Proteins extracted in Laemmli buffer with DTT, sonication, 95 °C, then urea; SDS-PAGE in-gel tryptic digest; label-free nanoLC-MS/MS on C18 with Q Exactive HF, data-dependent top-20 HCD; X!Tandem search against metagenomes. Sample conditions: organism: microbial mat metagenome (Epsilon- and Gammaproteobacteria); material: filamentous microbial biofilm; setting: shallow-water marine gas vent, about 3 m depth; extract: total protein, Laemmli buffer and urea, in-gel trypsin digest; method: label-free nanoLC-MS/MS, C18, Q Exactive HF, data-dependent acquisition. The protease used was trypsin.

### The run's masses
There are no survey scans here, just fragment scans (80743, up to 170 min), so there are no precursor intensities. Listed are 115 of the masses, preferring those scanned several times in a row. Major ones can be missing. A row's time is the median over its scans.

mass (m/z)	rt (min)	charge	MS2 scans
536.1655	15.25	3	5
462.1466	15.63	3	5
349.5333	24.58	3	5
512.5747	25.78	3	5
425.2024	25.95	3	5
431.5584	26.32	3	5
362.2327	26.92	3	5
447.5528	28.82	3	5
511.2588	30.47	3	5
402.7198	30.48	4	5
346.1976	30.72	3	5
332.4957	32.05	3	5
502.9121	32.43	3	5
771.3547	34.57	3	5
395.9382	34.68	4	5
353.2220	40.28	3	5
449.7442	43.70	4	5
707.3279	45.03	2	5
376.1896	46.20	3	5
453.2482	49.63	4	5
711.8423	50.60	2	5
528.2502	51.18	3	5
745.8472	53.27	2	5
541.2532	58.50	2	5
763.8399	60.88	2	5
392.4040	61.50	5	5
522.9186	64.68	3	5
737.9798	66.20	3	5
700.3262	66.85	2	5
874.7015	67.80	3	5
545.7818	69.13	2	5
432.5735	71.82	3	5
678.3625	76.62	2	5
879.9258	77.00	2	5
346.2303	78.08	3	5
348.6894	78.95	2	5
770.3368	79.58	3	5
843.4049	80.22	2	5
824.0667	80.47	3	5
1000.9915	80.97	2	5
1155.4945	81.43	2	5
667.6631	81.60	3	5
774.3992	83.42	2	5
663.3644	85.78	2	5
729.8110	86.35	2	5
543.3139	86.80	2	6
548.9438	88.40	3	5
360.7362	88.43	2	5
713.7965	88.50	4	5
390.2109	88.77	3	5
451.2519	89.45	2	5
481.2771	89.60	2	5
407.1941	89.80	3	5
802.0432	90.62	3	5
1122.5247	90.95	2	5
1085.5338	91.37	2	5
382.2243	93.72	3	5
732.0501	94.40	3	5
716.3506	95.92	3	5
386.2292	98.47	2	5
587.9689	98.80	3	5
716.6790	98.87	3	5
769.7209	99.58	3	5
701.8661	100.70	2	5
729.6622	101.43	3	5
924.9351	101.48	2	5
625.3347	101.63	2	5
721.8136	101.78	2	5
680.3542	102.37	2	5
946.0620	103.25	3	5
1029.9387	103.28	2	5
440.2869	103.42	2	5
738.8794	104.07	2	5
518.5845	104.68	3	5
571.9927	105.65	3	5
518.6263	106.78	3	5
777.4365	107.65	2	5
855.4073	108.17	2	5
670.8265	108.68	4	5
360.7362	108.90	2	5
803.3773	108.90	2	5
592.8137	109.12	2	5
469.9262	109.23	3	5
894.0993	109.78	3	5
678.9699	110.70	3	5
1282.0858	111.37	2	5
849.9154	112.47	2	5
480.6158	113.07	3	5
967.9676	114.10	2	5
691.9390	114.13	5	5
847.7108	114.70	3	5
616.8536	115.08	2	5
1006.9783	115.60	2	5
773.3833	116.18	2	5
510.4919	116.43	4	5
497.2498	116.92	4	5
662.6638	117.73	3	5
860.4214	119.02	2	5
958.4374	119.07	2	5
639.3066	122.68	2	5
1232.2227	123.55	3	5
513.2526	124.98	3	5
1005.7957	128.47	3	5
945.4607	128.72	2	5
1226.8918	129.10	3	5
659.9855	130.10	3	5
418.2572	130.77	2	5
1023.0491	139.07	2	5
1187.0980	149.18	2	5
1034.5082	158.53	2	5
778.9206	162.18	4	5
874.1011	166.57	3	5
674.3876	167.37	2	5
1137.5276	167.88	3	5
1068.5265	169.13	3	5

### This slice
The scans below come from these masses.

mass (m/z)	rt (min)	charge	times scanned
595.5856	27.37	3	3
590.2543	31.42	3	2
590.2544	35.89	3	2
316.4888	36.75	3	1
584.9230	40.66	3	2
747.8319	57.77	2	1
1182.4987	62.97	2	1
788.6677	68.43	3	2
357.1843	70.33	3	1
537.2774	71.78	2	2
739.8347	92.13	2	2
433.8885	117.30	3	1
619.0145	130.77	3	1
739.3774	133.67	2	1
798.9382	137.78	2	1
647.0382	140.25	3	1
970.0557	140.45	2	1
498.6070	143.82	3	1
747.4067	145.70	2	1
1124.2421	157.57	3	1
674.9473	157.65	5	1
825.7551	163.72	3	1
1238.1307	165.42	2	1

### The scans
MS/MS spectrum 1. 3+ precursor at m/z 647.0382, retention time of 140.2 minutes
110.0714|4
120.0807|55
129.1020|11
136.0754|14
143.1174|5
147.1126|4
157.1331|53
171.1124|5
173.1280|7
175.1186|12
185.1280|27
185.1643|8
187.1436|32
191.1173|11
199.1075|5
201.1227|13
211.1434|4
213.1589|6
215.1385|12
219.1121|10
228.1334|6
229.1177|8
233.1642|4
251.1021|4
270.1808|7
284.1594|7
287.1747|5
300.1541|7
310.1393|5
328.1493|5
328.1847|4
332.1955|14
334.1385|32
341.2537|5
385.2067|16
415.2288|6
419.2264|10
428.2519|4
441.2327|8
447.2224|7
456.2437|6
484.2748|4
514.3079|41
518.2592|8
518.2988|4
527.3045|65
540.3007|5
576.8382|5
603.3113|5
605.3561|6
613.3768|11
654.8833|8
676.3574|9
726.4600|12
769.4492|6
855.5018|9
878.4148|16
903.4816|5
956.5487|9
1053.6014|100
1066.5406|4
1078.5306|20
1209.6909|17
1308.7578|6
Ions assigned: 1053.6014 y9; 527.3045 y9^2+; 120.0807 imm. F; 157.1331 a2; 514.3079 y4; 334.1385 FAD internal; 185.1280 b2; 1209.6909 y11; 385.2067 DIVG internal; 332.1955 b3; 201.1227 DI-CO internal; 726.4600 y6; 175.1186 y1; 613.3768 y5; 191.1173 FA-CO internal; 219.1121 FA internal; 956.5487 y8; 855.5018 y7; 518.2592 b5; 229.1177 DI internal; 185.1643 IV-CO internal; 441.2327 PTEL internal; 654.8833 y12^2+; 300.1541 ADI internal; 447.2224 IFAD internal; 270.1808 IVG internal; 1308.7578 y12; 213.1589 IV internal; 171.1124 PT-CO internal; 540.3007 PTELV internal; 328.1493 PTE internal; 199.1075 PT internal; 576.8382 y10^2+; 310.1393 PTE-H2O internal; 518.2988 y9-H2O^2+; 428.2519 y7^2+; 328.1847 DIV internal
Proposed sequence: AIFADIVGVPTELVPNKR - 0.99

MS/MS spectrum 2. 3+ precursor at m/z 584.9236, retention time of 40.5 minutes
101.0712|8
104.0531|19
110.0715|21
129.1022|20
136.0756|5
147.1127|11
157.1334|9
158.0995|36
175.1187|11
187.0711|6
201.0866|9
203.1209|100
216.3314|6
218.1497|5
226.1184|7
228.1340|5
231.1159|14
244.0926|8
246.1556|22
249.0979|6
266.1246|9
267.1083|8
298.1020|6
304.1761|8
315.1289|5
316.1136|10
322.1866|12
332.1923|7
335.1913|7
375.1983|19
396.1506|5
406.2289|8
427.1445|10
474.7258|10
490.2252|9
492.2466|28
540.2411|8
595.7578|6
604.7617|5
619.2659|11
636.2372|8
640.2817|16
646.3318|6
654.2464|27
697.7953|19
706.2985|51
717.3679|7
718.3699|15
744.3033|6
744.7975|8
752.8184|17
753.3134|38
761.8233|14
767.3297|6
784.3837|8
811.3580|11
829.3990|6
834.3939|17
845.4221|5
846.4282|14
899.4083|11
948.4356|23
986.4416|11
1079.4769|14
Ions assigned: 203.1209 a2; 706.2985 y6; 753.3134 y13-NH3^2+; 948.4356 y8; 246.1556 y2; 697.7953 y12^2+; 375.1983 y3; 104.0531 imm. M; 752.8184 y13-H2O^2+; 834.3939 y7; 640.2817 y11^2+; 761.8233 y13^2+; 231.1159 b2; 1079.4769 y9; 811.3580 y14^2+; 619.2659 y5; 175.1187 y1; 474.7258 y8^2+; 316.1136 DAE internal; 490.2252 y4; 201.0866 AE internal; 244.0926 QD internal; 540.2411 y9^2+; 101.0712 imm. Q; 298.1020 DAE-H2O internal; 595.7578 y10-H2O^2+; 187.0711 DA internal; 604.7617 y10^2+; 315.1289 QDA internal; 228.1340 VQ internal
Proposed sequence: MVQDAEMNKSEDEAR - 0.99

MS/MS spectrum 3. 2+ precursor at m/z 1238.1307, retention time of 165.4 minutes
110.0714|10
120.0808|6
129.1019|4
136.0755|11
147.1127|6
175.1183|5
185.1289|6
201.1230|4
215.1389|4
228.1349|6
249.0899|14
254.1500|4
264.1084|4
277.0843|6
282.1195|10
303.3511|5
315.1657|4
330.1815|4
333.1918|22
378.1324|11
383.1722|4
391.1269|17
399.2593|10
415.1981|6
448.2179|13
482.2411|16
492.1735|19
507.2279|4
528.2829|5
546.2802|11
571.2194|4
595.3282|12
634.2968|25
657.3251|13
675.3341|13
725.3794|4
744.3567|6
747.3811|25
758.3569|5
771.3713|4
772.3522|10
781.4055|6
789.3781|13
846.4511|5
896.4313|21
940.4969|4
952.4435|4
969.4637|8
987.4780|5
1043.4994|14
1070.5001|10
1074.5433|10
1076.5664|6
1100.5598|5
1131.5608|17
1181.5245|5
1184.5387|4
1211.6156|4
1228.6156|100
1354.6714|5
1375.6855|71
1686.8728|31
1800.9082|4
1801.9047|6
Ions assigned: none made
Proposed sequence: no confident match

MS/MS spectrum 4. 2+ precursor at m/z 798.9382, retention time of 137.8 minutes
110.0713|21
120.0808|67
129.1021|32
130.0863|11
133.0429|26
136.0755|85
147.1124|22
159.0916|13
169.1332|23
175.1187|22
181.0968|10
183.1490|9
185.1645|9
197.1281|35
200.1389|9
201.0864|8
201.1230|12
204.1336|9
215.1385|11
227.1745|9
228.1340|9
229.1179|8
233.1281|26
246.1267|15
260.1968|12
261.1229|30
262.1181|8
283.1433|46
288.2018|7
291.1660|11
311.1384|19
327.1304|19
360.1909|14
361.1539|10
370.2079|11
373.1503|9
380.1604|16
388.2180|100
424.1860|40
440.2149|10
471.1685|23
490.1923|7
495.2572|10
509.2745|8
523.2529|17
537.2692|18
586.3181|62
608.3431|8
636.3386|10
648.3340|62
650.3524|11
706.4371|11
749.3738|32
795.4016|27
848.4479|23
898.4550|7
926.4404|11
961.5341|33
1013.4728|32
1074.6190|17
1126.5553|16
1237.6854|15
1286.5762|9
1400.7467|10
Ions assigned: 136.0755 imm. Y; 586.3181 y5; 424.1860 PYY internal; 197.1281 b2; 961.5341 y8; 129.1021 y1-H2O; 848.4479 y7; 169.1332 a2; 147.1124 y1; 327.1304 PND internal; 537.2692 PYYI internal; 1074.6190 y9; 523.2529 b4; 1237.6854 y10; 360.1909 b3; 260.1968 y2; 650.3524 PYYII internal; 130.0863 y1-NH3; 440.2149 YYI internal; 1400.7467 y11; 495.2572 a4; 636.3386 b5; 608.3431 a5; 490.1923 YPND internal
Proposed sequence: VPYYIIVYPNDLK - 0.99
Likely interfering peptide: FYC[+57.0215]LSMFPYPSGK, 2+, precursor 798.87. Ions: 204.1336 y2; 291.1660 y3; 311.1384 b2; 388.2180 y4; 471.1685 b3; 648.3340 y6; 795.4016 y7; 926.4404 y8; 1013.4728 y9; 1126.5553 y10

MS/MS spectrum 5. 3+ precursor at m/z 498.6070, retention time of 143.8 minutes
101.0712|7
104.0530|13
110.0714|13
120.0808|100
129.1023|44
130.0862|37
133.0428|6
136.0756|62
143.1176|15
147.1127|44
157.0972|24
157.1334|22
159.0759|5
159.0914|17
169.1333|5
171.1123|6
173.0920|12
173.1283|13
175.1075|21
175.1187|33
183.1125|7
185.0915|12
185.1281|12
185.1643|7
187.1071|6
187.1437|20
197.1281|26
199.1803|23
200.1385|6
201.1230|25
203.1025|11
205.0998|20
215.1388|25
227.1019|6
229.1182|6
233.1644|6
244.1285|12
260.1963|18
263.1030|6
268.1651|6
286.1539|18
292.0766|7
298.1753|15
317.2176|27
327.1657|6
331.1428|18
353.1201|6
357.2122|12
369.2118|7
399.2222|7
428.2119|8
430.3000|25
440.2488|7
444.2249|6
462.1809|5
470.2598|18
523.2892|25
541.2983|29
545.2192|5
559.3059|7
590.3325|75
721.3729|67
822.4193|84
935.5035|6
Ions assigned: 822.4193 y7; 590.3325 y5; 721.3729 y6; 147.1127 y1; 129.1023 y1-H2O; 130.0862 y1-NH3; 541.2983 b6-H2O; 317.2176 y3; 197.1281 TL-H2O internal; 430.3000 y4; 215.1388 TL internal; 157.1334 AI-CO internal; 175.1075 a2; 187.1437 TL-CO internal; 260.1963 y2; 331.1428 C[+57.0215]LG internal; 470.2598 b5-H2O; 298.1753 b3-H2O; 143.1176 LG-CO internal; 104.0530 imm. M; 244.1285 TAA internal; 185.1281 AI internal; 173.0920 TA internal; 357.2122 LTAA internal; 185.0915 b2-H2O; 203.1025 b2; 559.3059 b6; 292.0766 MC[+57.0215] internal; 399.2222 b4-H2O; 133.0428 imm. C(cam); 935.5035 y8; 444.2249 C[+57.0215]LGL internal; 171.1123 LG internal; 462.1809 MC[+57.0215]LG internal
Proposed sequence: TTLTAAITMC[+57.0215]LGLK - 0.99

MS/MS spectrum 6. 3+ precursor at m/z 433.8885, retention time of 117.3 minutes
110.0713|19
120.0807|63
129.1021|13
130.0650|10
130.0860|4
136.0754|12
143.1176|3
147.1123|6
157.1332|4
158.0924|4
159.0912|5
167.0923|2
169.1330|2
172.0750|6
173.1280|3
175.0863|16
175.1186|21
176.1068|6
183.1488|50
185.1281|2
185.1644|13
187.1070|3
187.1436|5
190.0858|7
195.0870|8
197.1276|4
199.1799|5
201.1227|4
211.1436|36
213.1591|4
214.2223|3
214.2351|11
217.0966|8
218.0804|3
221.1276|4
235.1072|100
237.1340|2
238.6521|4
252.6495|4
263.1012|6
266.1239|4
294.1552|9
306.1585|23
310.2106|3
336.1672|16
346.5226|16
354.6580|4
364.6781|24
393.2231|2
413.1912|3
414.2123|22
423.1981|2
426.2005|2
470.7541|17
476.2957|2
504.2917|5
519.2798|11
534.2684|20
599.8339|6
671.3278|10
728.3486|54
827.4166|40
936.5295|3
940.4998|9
Ions assigned: 235.1072 a2; 120.0807 imm. F; 728.3486 y6; 183.1488 PL-CO internal; 827.4166 y7; 211.1436 PL internal; 364.6781 y6^2+; 306.1585 y2; 414.2123 y7^2+; 175.1186 y1; 534.2684 y4; 110.0713 imm. H; 470.7541 y8^2+; 336.1672 y5^2+; 346.5226 y9^3+; 185.1644 LV-CO internal; 519.2798 y9^2+; 671.3278 y5; 940.4998 y8; 294.1552 VGH internal; 195.0870 GH internal; 263.1012 b2; 504.2917 PLVGH internal; 213.1591 LV internal; 158.0924 y1-NH3; 310.2106 PLV internal; 167.0923 GH-CO internal; 423.1981 GHVE internal; 237.1340 HV internal; 393.2231 VGHV internal
Proposed sequence: DFPLVGHVEMR - 0.99

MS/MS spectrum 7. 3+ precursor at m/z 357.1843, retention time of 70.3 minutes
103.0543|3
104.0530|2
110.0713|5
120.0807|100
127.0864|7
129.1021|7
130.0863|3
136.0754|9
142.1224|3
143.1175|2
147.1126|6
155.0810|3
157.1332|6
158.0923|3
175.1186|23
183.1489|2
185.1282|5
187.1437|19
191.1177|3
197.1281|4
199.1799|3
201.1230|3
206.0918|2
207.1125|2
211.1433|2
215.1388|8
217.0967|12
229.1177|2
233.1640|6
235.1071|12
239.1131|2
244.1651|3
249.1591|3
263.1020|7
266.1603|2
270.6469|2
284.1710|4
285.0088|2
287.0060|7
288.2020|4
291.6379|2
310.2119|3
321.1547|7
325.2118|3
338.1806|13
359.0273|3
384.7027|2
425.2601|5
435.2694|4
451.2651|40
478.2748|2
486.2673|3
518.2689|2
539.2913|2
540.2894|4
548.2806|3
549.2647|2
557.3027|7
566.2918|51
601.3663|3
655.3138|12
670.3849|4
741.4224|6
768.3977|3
Ions assigned: 120.0807 imm. F; 175.1186 y1; 655.3138 y5; 127.0864 a2; 110.0713 imm. H; 425.2601 y3; 288.2020 y2; 540.2894 y4; 155.0810 b2; 768.3977 y6; 158.0923 y1-NH3; 384.7027 y6^2+; 270.6469 y4^2+
Proposed sequence: GPFIDDHLR - 0.99

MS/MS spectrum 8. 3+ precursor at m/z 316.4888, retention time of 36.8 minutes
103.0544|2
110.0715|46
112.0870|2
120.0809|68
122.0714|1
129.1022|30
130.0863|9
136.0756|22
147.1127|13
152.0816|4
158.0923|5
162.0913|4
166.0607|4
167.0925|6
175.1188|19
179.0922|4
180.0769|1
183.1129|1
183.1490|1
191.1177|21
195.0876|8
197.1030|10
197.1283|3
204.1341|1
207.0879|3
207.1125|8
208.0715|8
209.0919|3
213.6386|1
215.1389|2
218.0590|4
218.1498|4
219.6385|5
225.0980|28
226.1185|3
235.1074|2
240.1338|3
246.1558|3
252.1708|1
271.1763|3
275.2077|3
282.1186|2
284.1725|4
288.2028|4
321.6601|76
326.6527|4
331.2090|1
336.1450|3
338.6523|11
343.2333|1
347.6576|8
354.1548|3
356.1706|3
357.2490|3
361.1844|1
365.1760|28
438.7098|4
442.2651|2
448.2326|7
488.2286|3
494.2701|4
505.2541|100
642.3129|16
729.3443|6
Ions assigned: 505.2541 y4; 321.6601 y5^2+; 120.0809 imm. F; 110.0715 imm. H; 365.1760 y6^2+; 225.0980 SH internal; 191.1177 a2; 175.1188 y1; 642.3129 y5; 197.1030 SH-CO internal; 207.1125 FS-CO internal; 195.0876 HG internal; 448.2326 y3; 167.0925 HG-CO internal; 729.3443 y6; 158.0923 y1-NH3; 438.7098 y7^2+; 218.0590 GC[+57.0215] internal; 288.2028 y2; 488.2286 y4-NH3; 207.0879 SH-H2O internal; 271.1763 y2-NH3; 356.1706 y6-H2O^2+; 235.1074 FS internal; 112.0870 imm. R-NH3; 282.1186 SHG internal
Proposed sequence: AFSHGC[+57.0215]IR - 0.99

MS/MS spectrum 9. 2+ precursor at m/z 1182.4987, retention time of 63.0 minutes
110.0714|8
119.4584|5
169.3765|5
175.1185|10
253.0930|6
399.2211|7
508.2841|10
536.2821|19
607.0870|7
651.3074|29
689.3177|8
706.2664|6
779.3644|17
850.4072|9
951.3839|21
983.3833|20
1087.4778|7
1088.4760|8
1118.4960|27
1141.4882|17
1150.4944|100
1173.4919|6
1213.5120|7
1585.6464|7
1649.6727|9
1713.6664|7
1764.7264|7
Ions assigned: 1150.4944 p-CH4SO^2+; 651.3074 b6; 951.3839 y16-CH4SO^2+; 983.3833 y16^2+; 536.2821 b5; 779.3644 b8; 175.1185 y1; 508.2841 a5; 1649.6727 y14-CH4SO; 850.4072 b9; 110.0714 imm. H; 689.3177 y5; 1088.4760 y8-CH4SO isotope; 399.2211 b4; 1213.5120 b12; 1713.6664 y14; 1087.4778 y8-CH4SO; 1173.4919 p-H2O^2+
Proposed sequence: IGEVHDGAATM[+15.9949]DWM[+15.9949]EQEQER - 0.35

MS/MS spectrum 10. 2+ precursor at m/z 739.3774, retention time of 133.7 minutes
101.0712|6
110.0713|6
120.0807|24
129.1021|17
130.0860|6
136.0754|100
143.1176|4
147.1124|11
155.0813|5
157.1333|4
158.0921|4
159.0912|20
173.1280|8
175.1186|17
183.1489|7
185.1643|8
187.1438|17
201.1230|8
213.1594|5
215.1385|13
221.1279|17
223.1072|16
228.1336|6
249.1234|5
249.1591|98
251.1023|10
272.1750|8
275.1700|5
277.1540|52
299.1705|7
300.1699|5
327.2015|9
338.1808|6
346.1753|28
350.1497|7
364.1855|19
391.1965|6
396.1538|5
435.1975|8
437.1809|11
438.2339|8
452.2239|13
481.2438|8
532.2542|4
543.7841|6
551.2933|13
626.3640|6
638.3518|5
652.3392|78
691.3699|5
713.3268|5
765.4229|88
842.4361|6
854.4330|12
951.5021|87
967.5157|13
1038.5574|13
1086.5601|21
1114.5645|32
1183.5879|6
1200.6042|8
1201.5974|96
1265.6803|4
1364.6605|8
Ions assigned: 136.0754 imm. Y; 249.1591 a2; 1201.5974 y10 isotope; 277.1540 b2; 346.1753 PFT internal; 120.0807 imm. F; 1086.5601 y9; 129.1021 y1-H2O; 147.1124 y1; 1200.6042 y10; 130.0860 y1-NH3; 543.7841 y9^2+; 842.4361 y7; 626.3640 y5; 391.1965 b3
Proposed sequence: YINPFTDFGFKK as its M+1 isotope - 0.50

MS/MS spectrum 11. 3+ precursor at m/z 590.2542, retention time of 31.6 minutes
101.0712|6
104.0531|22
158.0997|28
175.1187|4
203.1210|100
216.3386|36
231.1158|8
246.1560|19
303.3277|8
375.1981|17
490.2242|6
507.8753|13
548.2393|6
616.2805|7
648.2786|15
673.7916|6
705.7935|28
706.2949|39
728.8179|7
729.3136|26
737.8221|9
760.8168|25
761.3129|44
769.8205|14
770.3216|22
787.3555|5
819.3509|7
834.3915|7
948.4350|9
Relative to scan 2, the neutral mass is about 15.99 Da heavier. Recurring here: that scan's b2, y1, y2, y3, y4, y6, y7 and y8. Moved by the same mass, divided by the ion's charge: scan 2's y9^2+ to 548.2393, y11^2+ to 648.2786, y12^2+ to 705.7935, y13^2+ to 769.8205, y14^2+ to 819.3509.
Ions assigned: 203.1210 a2; 761.3129 y13-NH3^2+; 706.2949 y6; 705.7935 y12^2+; 760.8168 y13-H2O^2+; 104.0531 imm. M; 770.3216 y13^2+ isotope; 246.1560 y2; 375.1981 y3; 648.2786 y11^2+; 769.8205 y13^2+; 737.8221 y13-CH4SO^2+; 948.4350 y8; 231.1158 b2; 616.2805 y11-CH4SO^2+; 819.3509 y14^2+; 834.3915 y7; 673.7916 y12-CH4SO^2+; 490.2242 y4; 101.0712 imm. Q; 548.2393 y9^2+; 787.3555 y14-CH4SO^2+; 175.1187 y1
Proposed sequence: MVQDAEM[+15.9949]NKSEDEAR - 0.99

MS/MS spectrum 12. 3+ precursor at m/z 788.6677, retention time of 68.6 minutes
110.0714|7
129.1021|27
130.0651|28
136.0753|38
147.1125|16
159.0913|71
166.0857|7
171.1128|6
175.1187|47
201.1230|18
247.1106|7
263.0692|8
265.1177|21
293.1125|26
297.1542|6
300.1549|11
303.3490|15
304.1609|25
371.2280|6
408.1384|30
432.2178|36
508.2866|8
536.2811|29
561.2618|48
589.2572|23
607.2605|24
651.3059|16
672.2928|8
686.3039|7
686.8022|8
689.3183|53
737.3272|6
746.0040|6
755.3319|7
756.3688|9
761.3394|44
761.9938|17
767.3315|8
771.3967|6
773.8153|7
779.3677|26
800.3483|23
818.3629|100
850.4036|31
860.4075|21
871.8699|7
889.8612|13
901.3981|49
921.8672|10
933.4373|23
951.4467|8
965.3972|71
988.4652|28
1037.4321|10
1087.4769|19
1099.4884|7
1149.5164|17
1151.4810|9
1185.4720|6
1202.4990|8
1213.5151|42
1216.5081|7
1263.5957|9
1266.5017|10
Ions assigned: 818.3629 y6; 159.0913 imm. W; 965.3972 y7; 689.3183 y5; 901.3981 y7-CH4SO; 561.2618 y4; 175.1187 y1; 1213.5151 b12; 432.2178 y3; 850.4036 b9; 536.2811 b5; 779.3677 b8; 304.1609 y2; 607.2605 b12^2+; 800.3483 y6-H2O; 933.4373 b10-H2O; 1087.4769 y8-CH4SO; 1149.5164 b12-CH4SO; 651.3059 b6; 300.1549 b3; 1266.5017 y9; 1151.4810 y8; 263.0692 M[+15.9949]D internal; 672.2928 y5-NH3; 1202.4990 y9-CH4SO; 767.3315 p-CH4SO^3+; 508.2866 a5; 951.4467 b10; 110.0714 imm. H; 773.8153 b14^2+; 171.1128 b2
Proposed sequence: IGEVHDGAATM[+15.9949]DWM[+15.9949]EQEQER - 0.75

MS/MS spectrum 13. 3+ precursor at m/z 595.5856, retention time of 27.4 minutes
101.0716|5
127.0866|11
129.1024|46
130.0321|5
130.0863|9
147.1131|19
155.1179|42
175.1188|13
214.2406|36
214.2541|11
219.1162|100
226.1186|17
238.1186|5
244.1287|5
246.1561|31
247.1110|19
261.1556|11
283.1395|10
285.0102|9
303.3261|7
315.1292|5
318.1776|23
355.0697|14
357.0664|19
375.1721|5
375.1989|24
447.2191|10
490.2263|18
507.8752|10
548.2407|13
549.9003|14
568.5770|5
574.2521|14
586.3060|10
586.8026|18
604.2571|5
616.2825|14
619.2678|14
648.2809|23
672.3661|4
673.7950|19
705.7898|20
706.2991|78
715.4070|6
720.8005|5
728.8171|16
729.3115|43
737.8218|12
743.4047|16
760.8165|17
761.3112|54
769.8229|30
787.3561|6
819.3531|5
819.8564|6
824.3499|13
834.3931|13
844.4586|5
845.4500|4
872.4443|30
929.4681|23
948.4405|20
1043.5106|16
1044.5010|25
Compared with scan 11, the neutral mass is about 15.99 Da heavier. Shared peaks include scan 11's y4, y6, y7, y8, y9^2+, y11^2+, y13^2+ and y14^2+. Moved by the same mass: scan 11's b2 to 247.1110.
Ions assigned: 219.1162 a2; 706.2991 y6; 761.3112 y13-NH3^2+; 246.1561 y2; 769.8229 y13^2+; 375.1989 y3; 648.2809 y11^2+; 948.4405 y8; 247.1110 b2; 490.2263 y4; 760.8165 y13-H2O^2+; 616.2825 y11-CH4SO^2+; 574.2521 p-CH4SO^3+; 619.2678 y5; 548.2407 y9^2+; 834.3931 y7; 175.1188 y1; 737.8218 y13-CH4SO^2+; 787.3561 y14-CH4SO^2+; 819.8564 y14^2+ isotope; 315.1292 QDA internal; 101.0716 imm. Q; 819.3531 y14^2+; 375.1721 b3
Proposed sequence: M[+15.9949]VQDAEM[+15.9949]NKSEDEAR - 0.99

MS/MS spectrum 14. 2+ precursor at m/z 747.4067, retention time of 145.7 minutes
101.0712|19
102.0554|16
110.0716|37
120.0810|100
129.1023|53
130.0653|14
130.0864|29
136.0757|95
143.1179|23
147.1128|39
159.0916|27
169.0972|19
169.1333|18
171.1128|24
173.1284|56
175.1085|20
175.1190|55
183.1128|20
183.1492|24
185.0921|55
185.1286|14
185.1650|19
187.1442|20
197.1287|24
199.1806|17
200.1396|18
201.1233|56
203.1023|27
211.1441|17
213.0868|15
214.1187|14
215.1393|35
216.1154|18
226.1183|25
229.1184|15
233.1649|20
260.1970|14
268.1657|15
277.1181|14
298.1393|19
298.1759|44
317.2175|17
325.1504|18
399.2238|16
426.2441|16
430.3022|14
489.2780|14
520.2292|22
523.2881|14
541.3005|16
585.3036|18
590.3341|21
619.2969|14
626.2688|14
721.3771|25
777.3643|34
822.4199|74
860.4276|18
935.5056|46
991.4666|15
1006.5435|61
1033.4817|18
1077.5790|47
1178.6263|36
Same neutral mass as scan 5, at another charge, but 2 min later. The peaks in common include scan 5's y1, y2, y3, y4, y5, y6, y7 and y8.
Ions assigned: 822.4199 y7; 1006.5435 y9; 185.0921 b2-H2O; 129.1023 y1-H2O; 1077.5790 y10; 935.5056 y8; 298.1759 b3-H2O; 147.1128 y1; 1178.6263 y11; 130.0864 y1-NH3; 203.1023 b2; 721.3771 y6; 590.3341 y5; 175.1085 a2; 317.2175 y3; 399.2238 b4-H2O; 541.3005 b6-H2O; 260.1970 y2; 430.3022 y4
Proposed sequence: TTLTAAITMC[+57.0215]LGLK - 0.99

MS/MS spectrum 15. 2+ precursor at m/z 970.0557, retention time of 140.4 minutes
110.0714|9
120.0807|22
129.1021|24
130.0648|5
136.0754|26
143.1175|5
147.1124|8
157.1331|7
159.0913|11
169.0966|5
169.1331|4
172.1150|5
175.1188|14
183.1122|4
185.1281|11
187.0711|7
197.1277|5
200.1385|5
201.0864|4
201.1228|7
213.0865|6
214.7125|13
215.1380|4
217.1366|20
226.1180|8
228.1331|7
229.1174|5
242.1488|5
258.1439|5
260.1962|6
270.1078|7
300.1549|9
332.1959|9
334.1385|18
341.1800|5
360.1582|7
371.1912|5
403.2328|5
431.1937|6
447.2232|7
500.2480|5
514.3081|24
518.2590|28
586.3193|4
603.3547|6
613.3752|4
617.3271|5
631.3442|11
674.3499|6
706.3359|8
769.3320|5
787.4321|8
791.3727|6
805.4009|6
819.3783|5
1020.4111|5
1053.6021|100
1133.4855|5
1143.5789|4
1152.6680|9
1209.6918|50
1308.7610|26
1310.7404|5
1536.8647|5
Same neutral mass as scan 1, in a different charge state and at about the same time. The peaks in common include that scan's b3, b5, y1, y4, y5, y9, y11 and y12.
Ions assigned: 1053.6021 y9; 1209.6918 y11; 518.2590 b5; 1308.7610 y12; 514.3081 y4; 120.0807 imm. F; 334.1385 FAD internal; 175.1188 y1; 631.3442 b6; 185.1281 b2; 300.1549 ADI internal; 1152.6680 y10; 332.1959 b3; 787.4321 b8; 157.1331 a2; 201.1228 DI-CO internal; 187.0711 AD internal; 447.2232 IFAD internal; 229.1174 DI internal; 1536.8647 y14; 500.2480 b5-H2O; 197.1277 VP internal; 403.2328 b4; 613.3752 y5; 169.1331 VP-CO internal
Proposed sequence: AIFADIVGVPTELVPNKR - 0.99

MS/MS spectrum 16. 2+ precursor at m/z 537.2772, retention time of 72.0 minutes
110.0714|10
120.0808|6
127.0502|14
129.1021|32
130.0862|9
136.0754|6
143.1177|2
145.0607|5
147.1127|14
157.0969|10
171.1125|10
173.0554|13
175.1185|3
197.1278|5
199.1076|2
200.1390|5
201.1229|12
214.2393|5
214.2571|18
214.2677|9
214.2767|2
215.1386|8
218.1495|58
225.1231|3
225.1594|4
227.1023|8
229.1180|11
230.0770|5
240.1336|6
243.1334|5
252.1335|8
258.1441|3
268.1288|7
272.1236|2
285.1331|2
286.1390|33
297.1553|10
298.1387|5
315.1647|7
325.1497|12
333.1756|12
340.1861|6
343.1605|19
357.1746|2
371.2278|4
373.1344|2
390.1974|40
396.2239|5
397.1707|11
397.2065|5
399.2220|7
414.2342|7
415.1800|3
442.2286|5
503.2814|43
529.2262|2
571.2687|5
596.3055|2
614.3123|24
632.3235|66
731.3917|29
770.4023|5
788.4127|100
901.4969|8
Ions assigned: 788.4127 y8; 632.3235 y6; 218.1495 y2; 503.2814 y5; 390.1974 y4; 286.1390 b3; 129.1021 y1-H2O; 731.3917 y7; 614.3123 y6-H2O; 343.1605 b4; 147.1127 y1; 173.0554 b2; 201.1229 y2-NH3; 325.1497 b4-H2O; 333.1756 y3; 229.1180 DL internal; 171.1125 LG internal; 157.0969 GV internal; 130.0862 y1-NH3; 901.4969 y9; 215.1386 EI-CO internal; 414.2342 a5; 315.1647 y3-H2O; 268.1288 b3-H2O; 399.2220 LGVE internal; 200.1390 y2-H2O; 145.0607 a2; 770.4023 y8-H2O; 243.1334 EI internal; 442.2286 b5; 571.2687 b6; 258.1441 a3; 225.1231 EI-H2O internal; 415.1800 EIGD internal; 143.1177 LG-CO internal; 357.1746 IGDA internal
Proposed sequence: GDLGVEIGDAK - 0.99

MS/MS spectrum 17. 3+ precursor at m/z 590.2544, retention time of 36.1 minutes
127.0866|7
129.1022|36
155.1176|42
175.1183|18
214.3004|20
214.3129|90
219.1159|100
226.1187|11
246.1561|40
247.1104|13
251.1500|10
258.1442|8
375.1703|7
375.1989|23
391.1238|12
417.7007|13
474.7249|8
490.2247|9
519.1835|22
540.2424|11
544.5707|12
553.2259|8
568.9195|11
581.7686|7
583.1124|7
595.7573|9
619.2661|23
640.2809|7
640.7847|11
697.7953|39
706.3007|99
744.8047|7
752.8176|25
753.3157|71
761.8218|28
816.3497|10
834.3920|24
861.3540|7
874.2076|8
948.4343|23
The same precursor as scan 11, but 4 min later. A modification may sit on another residue here, which would move the fragments between the two sites. Recurring here: scan 11's y1, y2, y3, y4, y6, y7 and y8.
Ions assigned: 219.1159 a2; 706.3007 y6; 753.3157 y13-NH3^2+; 246.1561 y2; 761.8218 y13^2+; 752.8176 y13-H2O^2+; 834.3920 y7; 619.2661 y5; 375.1989 y3; 948.4343 y8; 175.1183 y1; 247.1104 b2; 417.7007 y7^2+; 568.9195 p-CH4SO^3+; 540.2424 y9^2+; 490.2247 y4; 595.7573 y10-H2O^2+; 474.7249 y8^2+; 375.1703 b3
Proposed sequence: M[+15.9949]VQDAEMNKSEDEAR - 0.99

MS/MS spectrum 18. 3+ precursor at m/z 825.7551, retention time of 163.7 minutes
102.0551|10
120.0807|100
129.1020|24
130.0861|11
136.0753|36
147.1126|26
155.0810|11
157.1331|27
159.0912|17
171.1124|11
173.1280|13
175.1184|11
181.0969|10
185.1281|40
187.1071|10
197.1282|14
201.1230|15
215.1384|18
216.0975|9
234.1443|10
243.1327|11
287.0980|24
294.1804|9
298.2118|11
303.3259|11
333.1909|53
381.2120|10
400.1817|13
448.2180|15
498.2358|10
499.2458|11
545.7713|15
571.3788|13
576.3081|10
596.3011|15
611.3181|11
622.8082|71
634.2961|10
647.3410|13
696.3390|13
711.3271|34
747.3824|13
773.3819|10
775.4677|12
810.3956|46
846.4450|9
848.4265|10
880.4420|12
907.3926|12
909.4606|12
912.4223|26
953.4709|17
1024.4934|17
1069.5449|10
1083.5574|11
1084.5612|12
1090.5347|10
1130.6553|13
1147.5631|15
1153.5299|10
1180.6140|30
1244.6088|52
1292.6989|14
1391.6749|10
Ions assigned: none made
Proposed sequence: unknown

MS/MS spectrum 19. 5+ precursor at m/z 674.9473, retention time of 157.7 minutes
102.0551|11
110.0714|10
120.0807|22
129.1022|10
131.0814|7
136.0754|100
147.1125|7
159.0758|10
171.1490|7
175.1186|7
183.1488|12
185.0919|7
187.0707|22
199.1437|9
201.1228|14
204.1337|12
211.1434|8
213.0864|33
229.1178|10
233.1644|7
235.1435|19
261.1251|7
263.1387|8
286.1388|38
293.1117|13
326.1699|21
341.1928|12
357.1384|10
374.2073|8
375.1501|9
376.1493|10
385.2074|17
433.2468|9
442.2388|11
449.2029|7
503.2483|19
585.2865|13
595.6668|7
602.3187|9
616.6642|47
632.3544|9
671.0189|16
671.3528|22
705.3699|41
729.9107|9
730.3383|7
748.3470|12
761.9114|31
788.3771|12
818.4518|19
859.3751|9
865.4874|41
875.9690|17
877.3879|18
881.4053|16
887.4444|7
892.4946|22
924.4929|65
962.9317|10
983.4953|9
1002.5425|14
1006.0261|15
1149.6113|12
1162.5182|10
Ions assigned: 136.0754 imm. Y; 924.4929 y16^2+; 616.6642 y16^3+; 865.4874 y8; 705.3699 y12^2+; 286.1388 EVG internal; 213.0864 PD internal; 761.9114 y13^2+; 187.0707 GE internal; 671.3528 y17^3+ isotope; 326.1699 PDI internal; 235.1435 VY-CO internal; 503.2483 EPIY internal; 818.4518 y14^2+; 877.3879 b8; 875.9690 y15^2+; 385.2074 VGEV internal; 671.0189 y17^3+; 1006.0261 y17^2+; 201.1228 VT internal; 1002.5425 y9; 585.2865 b6; 293.1117 YE internal; 748.3470 b7; 341.1928 y3; 204.1337 y2; 183.1488 PI-CO internal; 102.0551 imm. E; 442.2388 y4; 1162.5182 b11; 229.1178 EV internal; 129.1022 y1-H2O; 357.1384 b4-H2O; 110.0714 imm. H; 376.1493 YPD internal; 159.0758 b2; 602.3187 PIYEV internal; 433.2468 y8^2+; 859.3751 b8-H2O; 375.1501 b4; 199.1437 VV internal; 263.1387 VY internal; 211.1434 PI internal; 374.2073 PIY internal; 449.2029 YEVG internal; 171.1490 VV-CO internal; 185.0919 PD-CO internal; 261.1251 YP internal; 730.3383 b7-H2O; 131.0814 a2; 147.1125 y1
Proposed sequence: ASSEPIYEVGEVVYPDIIMIYHPQVVTHGK - 0.99

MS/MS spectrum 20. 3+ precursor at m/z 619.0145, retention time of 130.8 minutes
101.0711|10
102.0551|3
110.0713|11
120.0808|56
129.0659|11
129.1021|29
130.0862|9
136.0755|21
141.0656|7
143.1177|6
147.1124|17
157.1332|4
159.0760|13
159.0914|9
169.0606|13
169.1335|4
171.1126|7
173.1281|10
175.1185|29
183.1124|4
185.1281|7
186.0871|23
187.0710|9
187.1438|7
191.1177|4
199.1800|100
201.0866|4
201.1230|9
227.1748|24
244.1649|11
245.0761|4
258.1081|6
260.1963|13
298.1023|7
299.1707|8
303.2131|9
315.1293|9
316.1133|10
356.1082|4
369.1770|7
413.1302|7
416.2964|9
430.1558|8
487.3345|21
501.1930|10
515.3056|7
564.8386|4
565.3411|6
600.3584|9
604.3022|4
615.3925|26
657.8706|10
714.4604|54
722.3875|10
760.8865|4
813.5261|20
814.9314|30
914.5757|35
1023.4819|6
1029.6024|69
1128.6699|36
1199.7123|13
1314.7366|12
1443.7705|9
Ions assigned: 199.1800 a2; 1029.6024 y9; 714.4604 y6; 1128.6699 y10; 914.5757 y8; 814.9314 y15^2+; 175.1185 y1; 615.3925 y5; 227.1748 b2; 186.0871 GQ internal; 487.3345 y4; 813.5261 y7; 1199.7123 y11; 722.3875 y13^2+; 101.0711 imm. Q; 316.1133 DEA internal; 173.1281 TV-CO internal; 416.2964 y3; 1443.7705 y13; 303.2131 y2; 600.3584 y11^2+; 201.1230 TV internal; 299.1707 IGQ internal; 430.1558 GQDE internal; 298.1023 DEA-H2O internal; 185.1281 AI internal; 515.3056 y9^2+; 171.1126 IG internal; 143.1177 IG-CO internal; 564.8386 y10^2+; 201.0866 EA internal; 245.0761 DE internal; 183.1124 TV-H2O internal; 157.1332 AI-CO internal; 102.0551 imm. E
Proposed sequence: IIGQDEAVDTVVQAIKR - 0.98

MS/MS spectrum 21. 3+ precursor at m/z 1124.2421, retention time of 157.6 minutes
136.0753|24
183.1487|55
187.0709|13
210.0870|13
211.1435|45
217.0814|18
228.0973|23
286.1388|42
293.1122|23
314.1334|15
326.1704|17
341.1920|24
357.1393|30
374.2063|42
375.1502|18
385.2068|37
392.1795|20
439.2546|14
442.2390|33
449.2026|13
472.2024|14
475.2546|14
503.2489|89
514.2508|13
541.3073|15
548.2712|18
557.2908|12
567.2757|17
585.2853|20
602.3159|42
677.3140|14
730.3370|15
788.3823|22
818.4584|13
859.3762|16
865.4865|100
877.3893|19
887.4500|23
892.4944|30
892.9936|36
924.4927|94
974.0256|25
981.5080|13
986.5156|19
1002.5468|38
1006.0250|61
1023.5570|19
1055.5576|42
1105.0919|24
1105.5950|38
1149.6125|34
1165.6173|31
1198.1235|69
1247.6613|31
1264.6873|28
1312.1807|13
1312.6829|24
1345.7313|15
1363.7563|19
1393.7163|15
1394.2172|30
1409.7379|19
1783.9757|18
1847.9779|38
The same neutral mass as scan 19, in a different charge state and at about the same time. The peaks in common include scan 19's b8, y3, y4, y8, y9, y14^2+, y16^2+ and y17^2+.
Ions assigned: 865.4865 y8; 924.4927 y16^2+; 503.2489 EPIY internal; 1198.1235 y21^2+; 1006.0250 y17^2+; 183.1487 PI-CO internal; 211.1435 PI internal; 602.3159 PIYEV internal; 286.1388 EVG internal; 1055.5576 y18^2+; 374.2063 PIY internal; 1847.9779 y16; 1002.5468 y9; 1105.5950 y19^2+ isotope; 385.2068 VGEV internal; 442.2390 y4; 1165.6173 y10; 1247.6613 y22^2+; 357.1393 b4-H2O; 1394.2172 y24^2+ isotope; 1105.0919 y19^2+; 136.0753 imm. Y; 1312.6829 y23^2+ isotope; 341.1920 y3; 293.1122 YE internal; 228.0973 b3-H2O; 392.1795 YEV internal; 585.2853 b6; 877.3893 b8; 1409.7379 y12; 375.1502 b4; 217.0814 SE internal; 326.1704 PDI internal; 567.2757 b6-H2O; 859.3762 b8-H2O; 1393.7163 y24^2+; 314.1334 SEP internal; 541.3073 y5; 730.3370 b7-H2O; 472.2024 b5; 439.2546 PDII internal; 187.0709 GE internal; 818.4584 y14^2+; 449.2026 YEVG internal; 1312.1807 y23^2+; 557.2908 a6
Proposed sequence: ASSEPIYEVGEVVYPDIIMIYHPQVVTHGK - 0.99

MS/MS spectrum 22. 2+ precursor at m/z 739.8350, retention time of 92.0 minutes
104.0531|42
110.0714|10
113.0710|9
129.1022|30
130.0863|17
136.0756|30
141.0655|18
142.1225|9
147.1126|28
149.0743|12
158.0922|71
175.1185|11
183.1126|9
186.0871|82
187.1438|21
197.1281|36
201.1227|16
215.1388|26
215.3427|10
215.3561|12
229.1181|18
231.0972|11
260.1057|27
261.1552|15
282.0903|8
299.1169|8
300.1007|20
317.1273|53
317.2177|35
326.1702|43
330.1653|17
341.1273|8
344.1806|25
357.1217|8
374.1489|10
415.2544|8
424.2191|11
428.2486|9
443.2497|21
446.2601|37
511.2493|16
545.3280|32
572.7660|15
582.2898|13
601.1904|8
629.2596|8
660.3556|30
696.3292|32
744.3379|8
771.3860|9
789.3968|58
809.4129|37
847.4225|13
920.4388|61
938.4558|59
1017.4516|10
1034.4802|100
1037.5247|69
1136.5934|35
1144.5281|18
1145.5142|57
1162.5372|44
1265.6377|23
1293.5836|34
Ions assigned: 1034.4802 y9; 186.0871 b2; 158.0922 a2; 920.4388 y8; 789.3968 y7; 1145.5142 y10-NH3; 317.1273 b3; 1162.5372 y10; 104.0531 imm. M; 446.2601 y4; 317.2177 y3; 1293.5836 y11; 545.3280 y5; 660.3556 y6; 129.1022 y1-H2O; 147.1126 y1; 260.1057 MQ internal; 300.1007 b3-NH3; 1144.5281 y10-H2O; 229.1181 VE internal; 130.0863 y1-NH3; 201.1227 VE-CO internal; 572.7660 y10-H2O^2+; 1017.4516 y9-NH3; 374.1489 MQN internal; 428.2486 y4-H2O; 771.3860 y7-H2O; 299.1169 b3-H2O
Proposed sequence: NAMQNMEDVEGLK - 0.99

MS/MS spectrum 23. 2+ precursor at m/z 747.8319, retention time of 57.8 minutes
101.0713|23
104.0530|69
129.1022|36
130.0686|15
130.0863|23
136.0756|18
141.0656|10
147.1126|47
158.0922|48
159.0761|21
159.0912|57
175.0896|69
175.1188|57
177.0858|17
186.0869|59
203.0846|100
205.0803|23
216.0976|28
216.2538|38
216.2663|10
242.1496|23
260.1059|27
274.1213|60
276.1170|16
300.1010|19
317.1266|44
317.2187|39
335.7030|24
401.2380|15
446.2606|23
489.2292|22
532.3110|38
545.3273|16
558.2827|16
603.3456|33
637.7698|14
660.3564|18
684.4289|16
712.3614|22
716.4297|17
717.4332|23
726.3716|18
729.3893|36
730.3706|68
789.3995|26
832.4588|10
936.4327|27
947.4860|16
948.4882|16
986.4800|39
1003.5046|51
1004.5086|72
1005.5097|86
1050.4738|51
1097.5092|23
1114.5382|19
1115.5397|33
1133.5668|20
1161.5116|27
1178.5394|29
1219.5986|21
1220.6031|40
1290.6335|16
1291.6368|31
Compared with scan 22, this peptide measures about 15.99 Da heavier. Shared peaks include scan 22's b2, b3, y1, y3, y4, y5, y6 and y7. Moved by the same mass: that scan's y8 to 936.4327, y9 to 1050.4738, y10 to 1178.5394.
Ions assigned: 104.0530 imm. M; 186.0869 b2; 1050.4738 y9; 158.0922 a2; 147.1126 y1; 317.1266 b3; 317.2187 y3; 986.4800 y9-CH4SO; 129.1022 y1-H2O; 1178.5394 y10; 1161.5116 y10-NH3; 936.4327 y8; 789.3995 y7; 446.2606 y4; 130.0863 y1-NH3; 101.0713 imm. Q; 1114.5382 y10-CH4SO; 300.1010 b3-NH3; 660.3564 y6; 545.3273 y5
Proposed sequence: NAMQNM[+15.9949]EDVEGLK - 0.99

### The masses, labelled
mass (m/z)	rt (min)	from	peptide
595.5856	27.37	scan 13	M[+15.9949]VQDAEM[+15.9949]NKSEDEAR
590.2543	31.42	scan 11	MVQDAEM[+15.9949]NKSEDEAR
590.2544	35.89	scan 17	M[+15.9949]VQDAEMNKSEDEAR
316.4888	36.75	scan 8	AFSHGC[+57.0215]IR
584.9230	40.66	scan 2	MVQDAEMNKSEDEAR
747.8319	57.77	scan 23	NAMQNM[+15.9949]EDVEGLK
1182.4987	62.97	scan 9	IGEVHDGAATM[+15.9949]DWM[+15.9949]EQEQER (only a guess)
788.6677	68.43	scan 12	IGEVHDGAATM[+15.9949]DWM[+15.9949]EQEQER (uncertain)
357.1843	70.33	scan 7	GPFIDDHLR
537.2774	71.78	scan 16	GDLGVEIGDAK
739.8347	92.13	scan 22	NAMQNMEDVEGLK
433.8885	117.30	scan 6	DFPLVGHVEMR
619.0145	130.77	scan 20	IIGQDEAVDTVVQAIKR
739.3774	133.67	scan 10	YINPFTDFGFKK as its M+1 isotope (uncertain)
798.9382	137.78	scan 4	VPYYIIVYPNDLK
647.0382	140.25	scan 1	AIFADIVGVPTELVPNKR
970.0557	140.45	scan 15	AIFADIVGVPTELVPNKR
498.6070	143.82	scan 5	TTLTAAITMC[+57.0215]LGLK
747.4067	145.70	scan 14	TTLTAAITMC[+57.0215]LGLK
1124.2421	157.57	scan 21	ASSEPIYEVGEVVYPDIIMIYHPQVVTHGK
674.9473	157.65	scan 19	ASSEPIYEVGEVVYPDIIMIYHPQVVTHGK
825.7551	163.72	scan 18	unlabelled
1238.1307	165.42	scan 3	unlabelled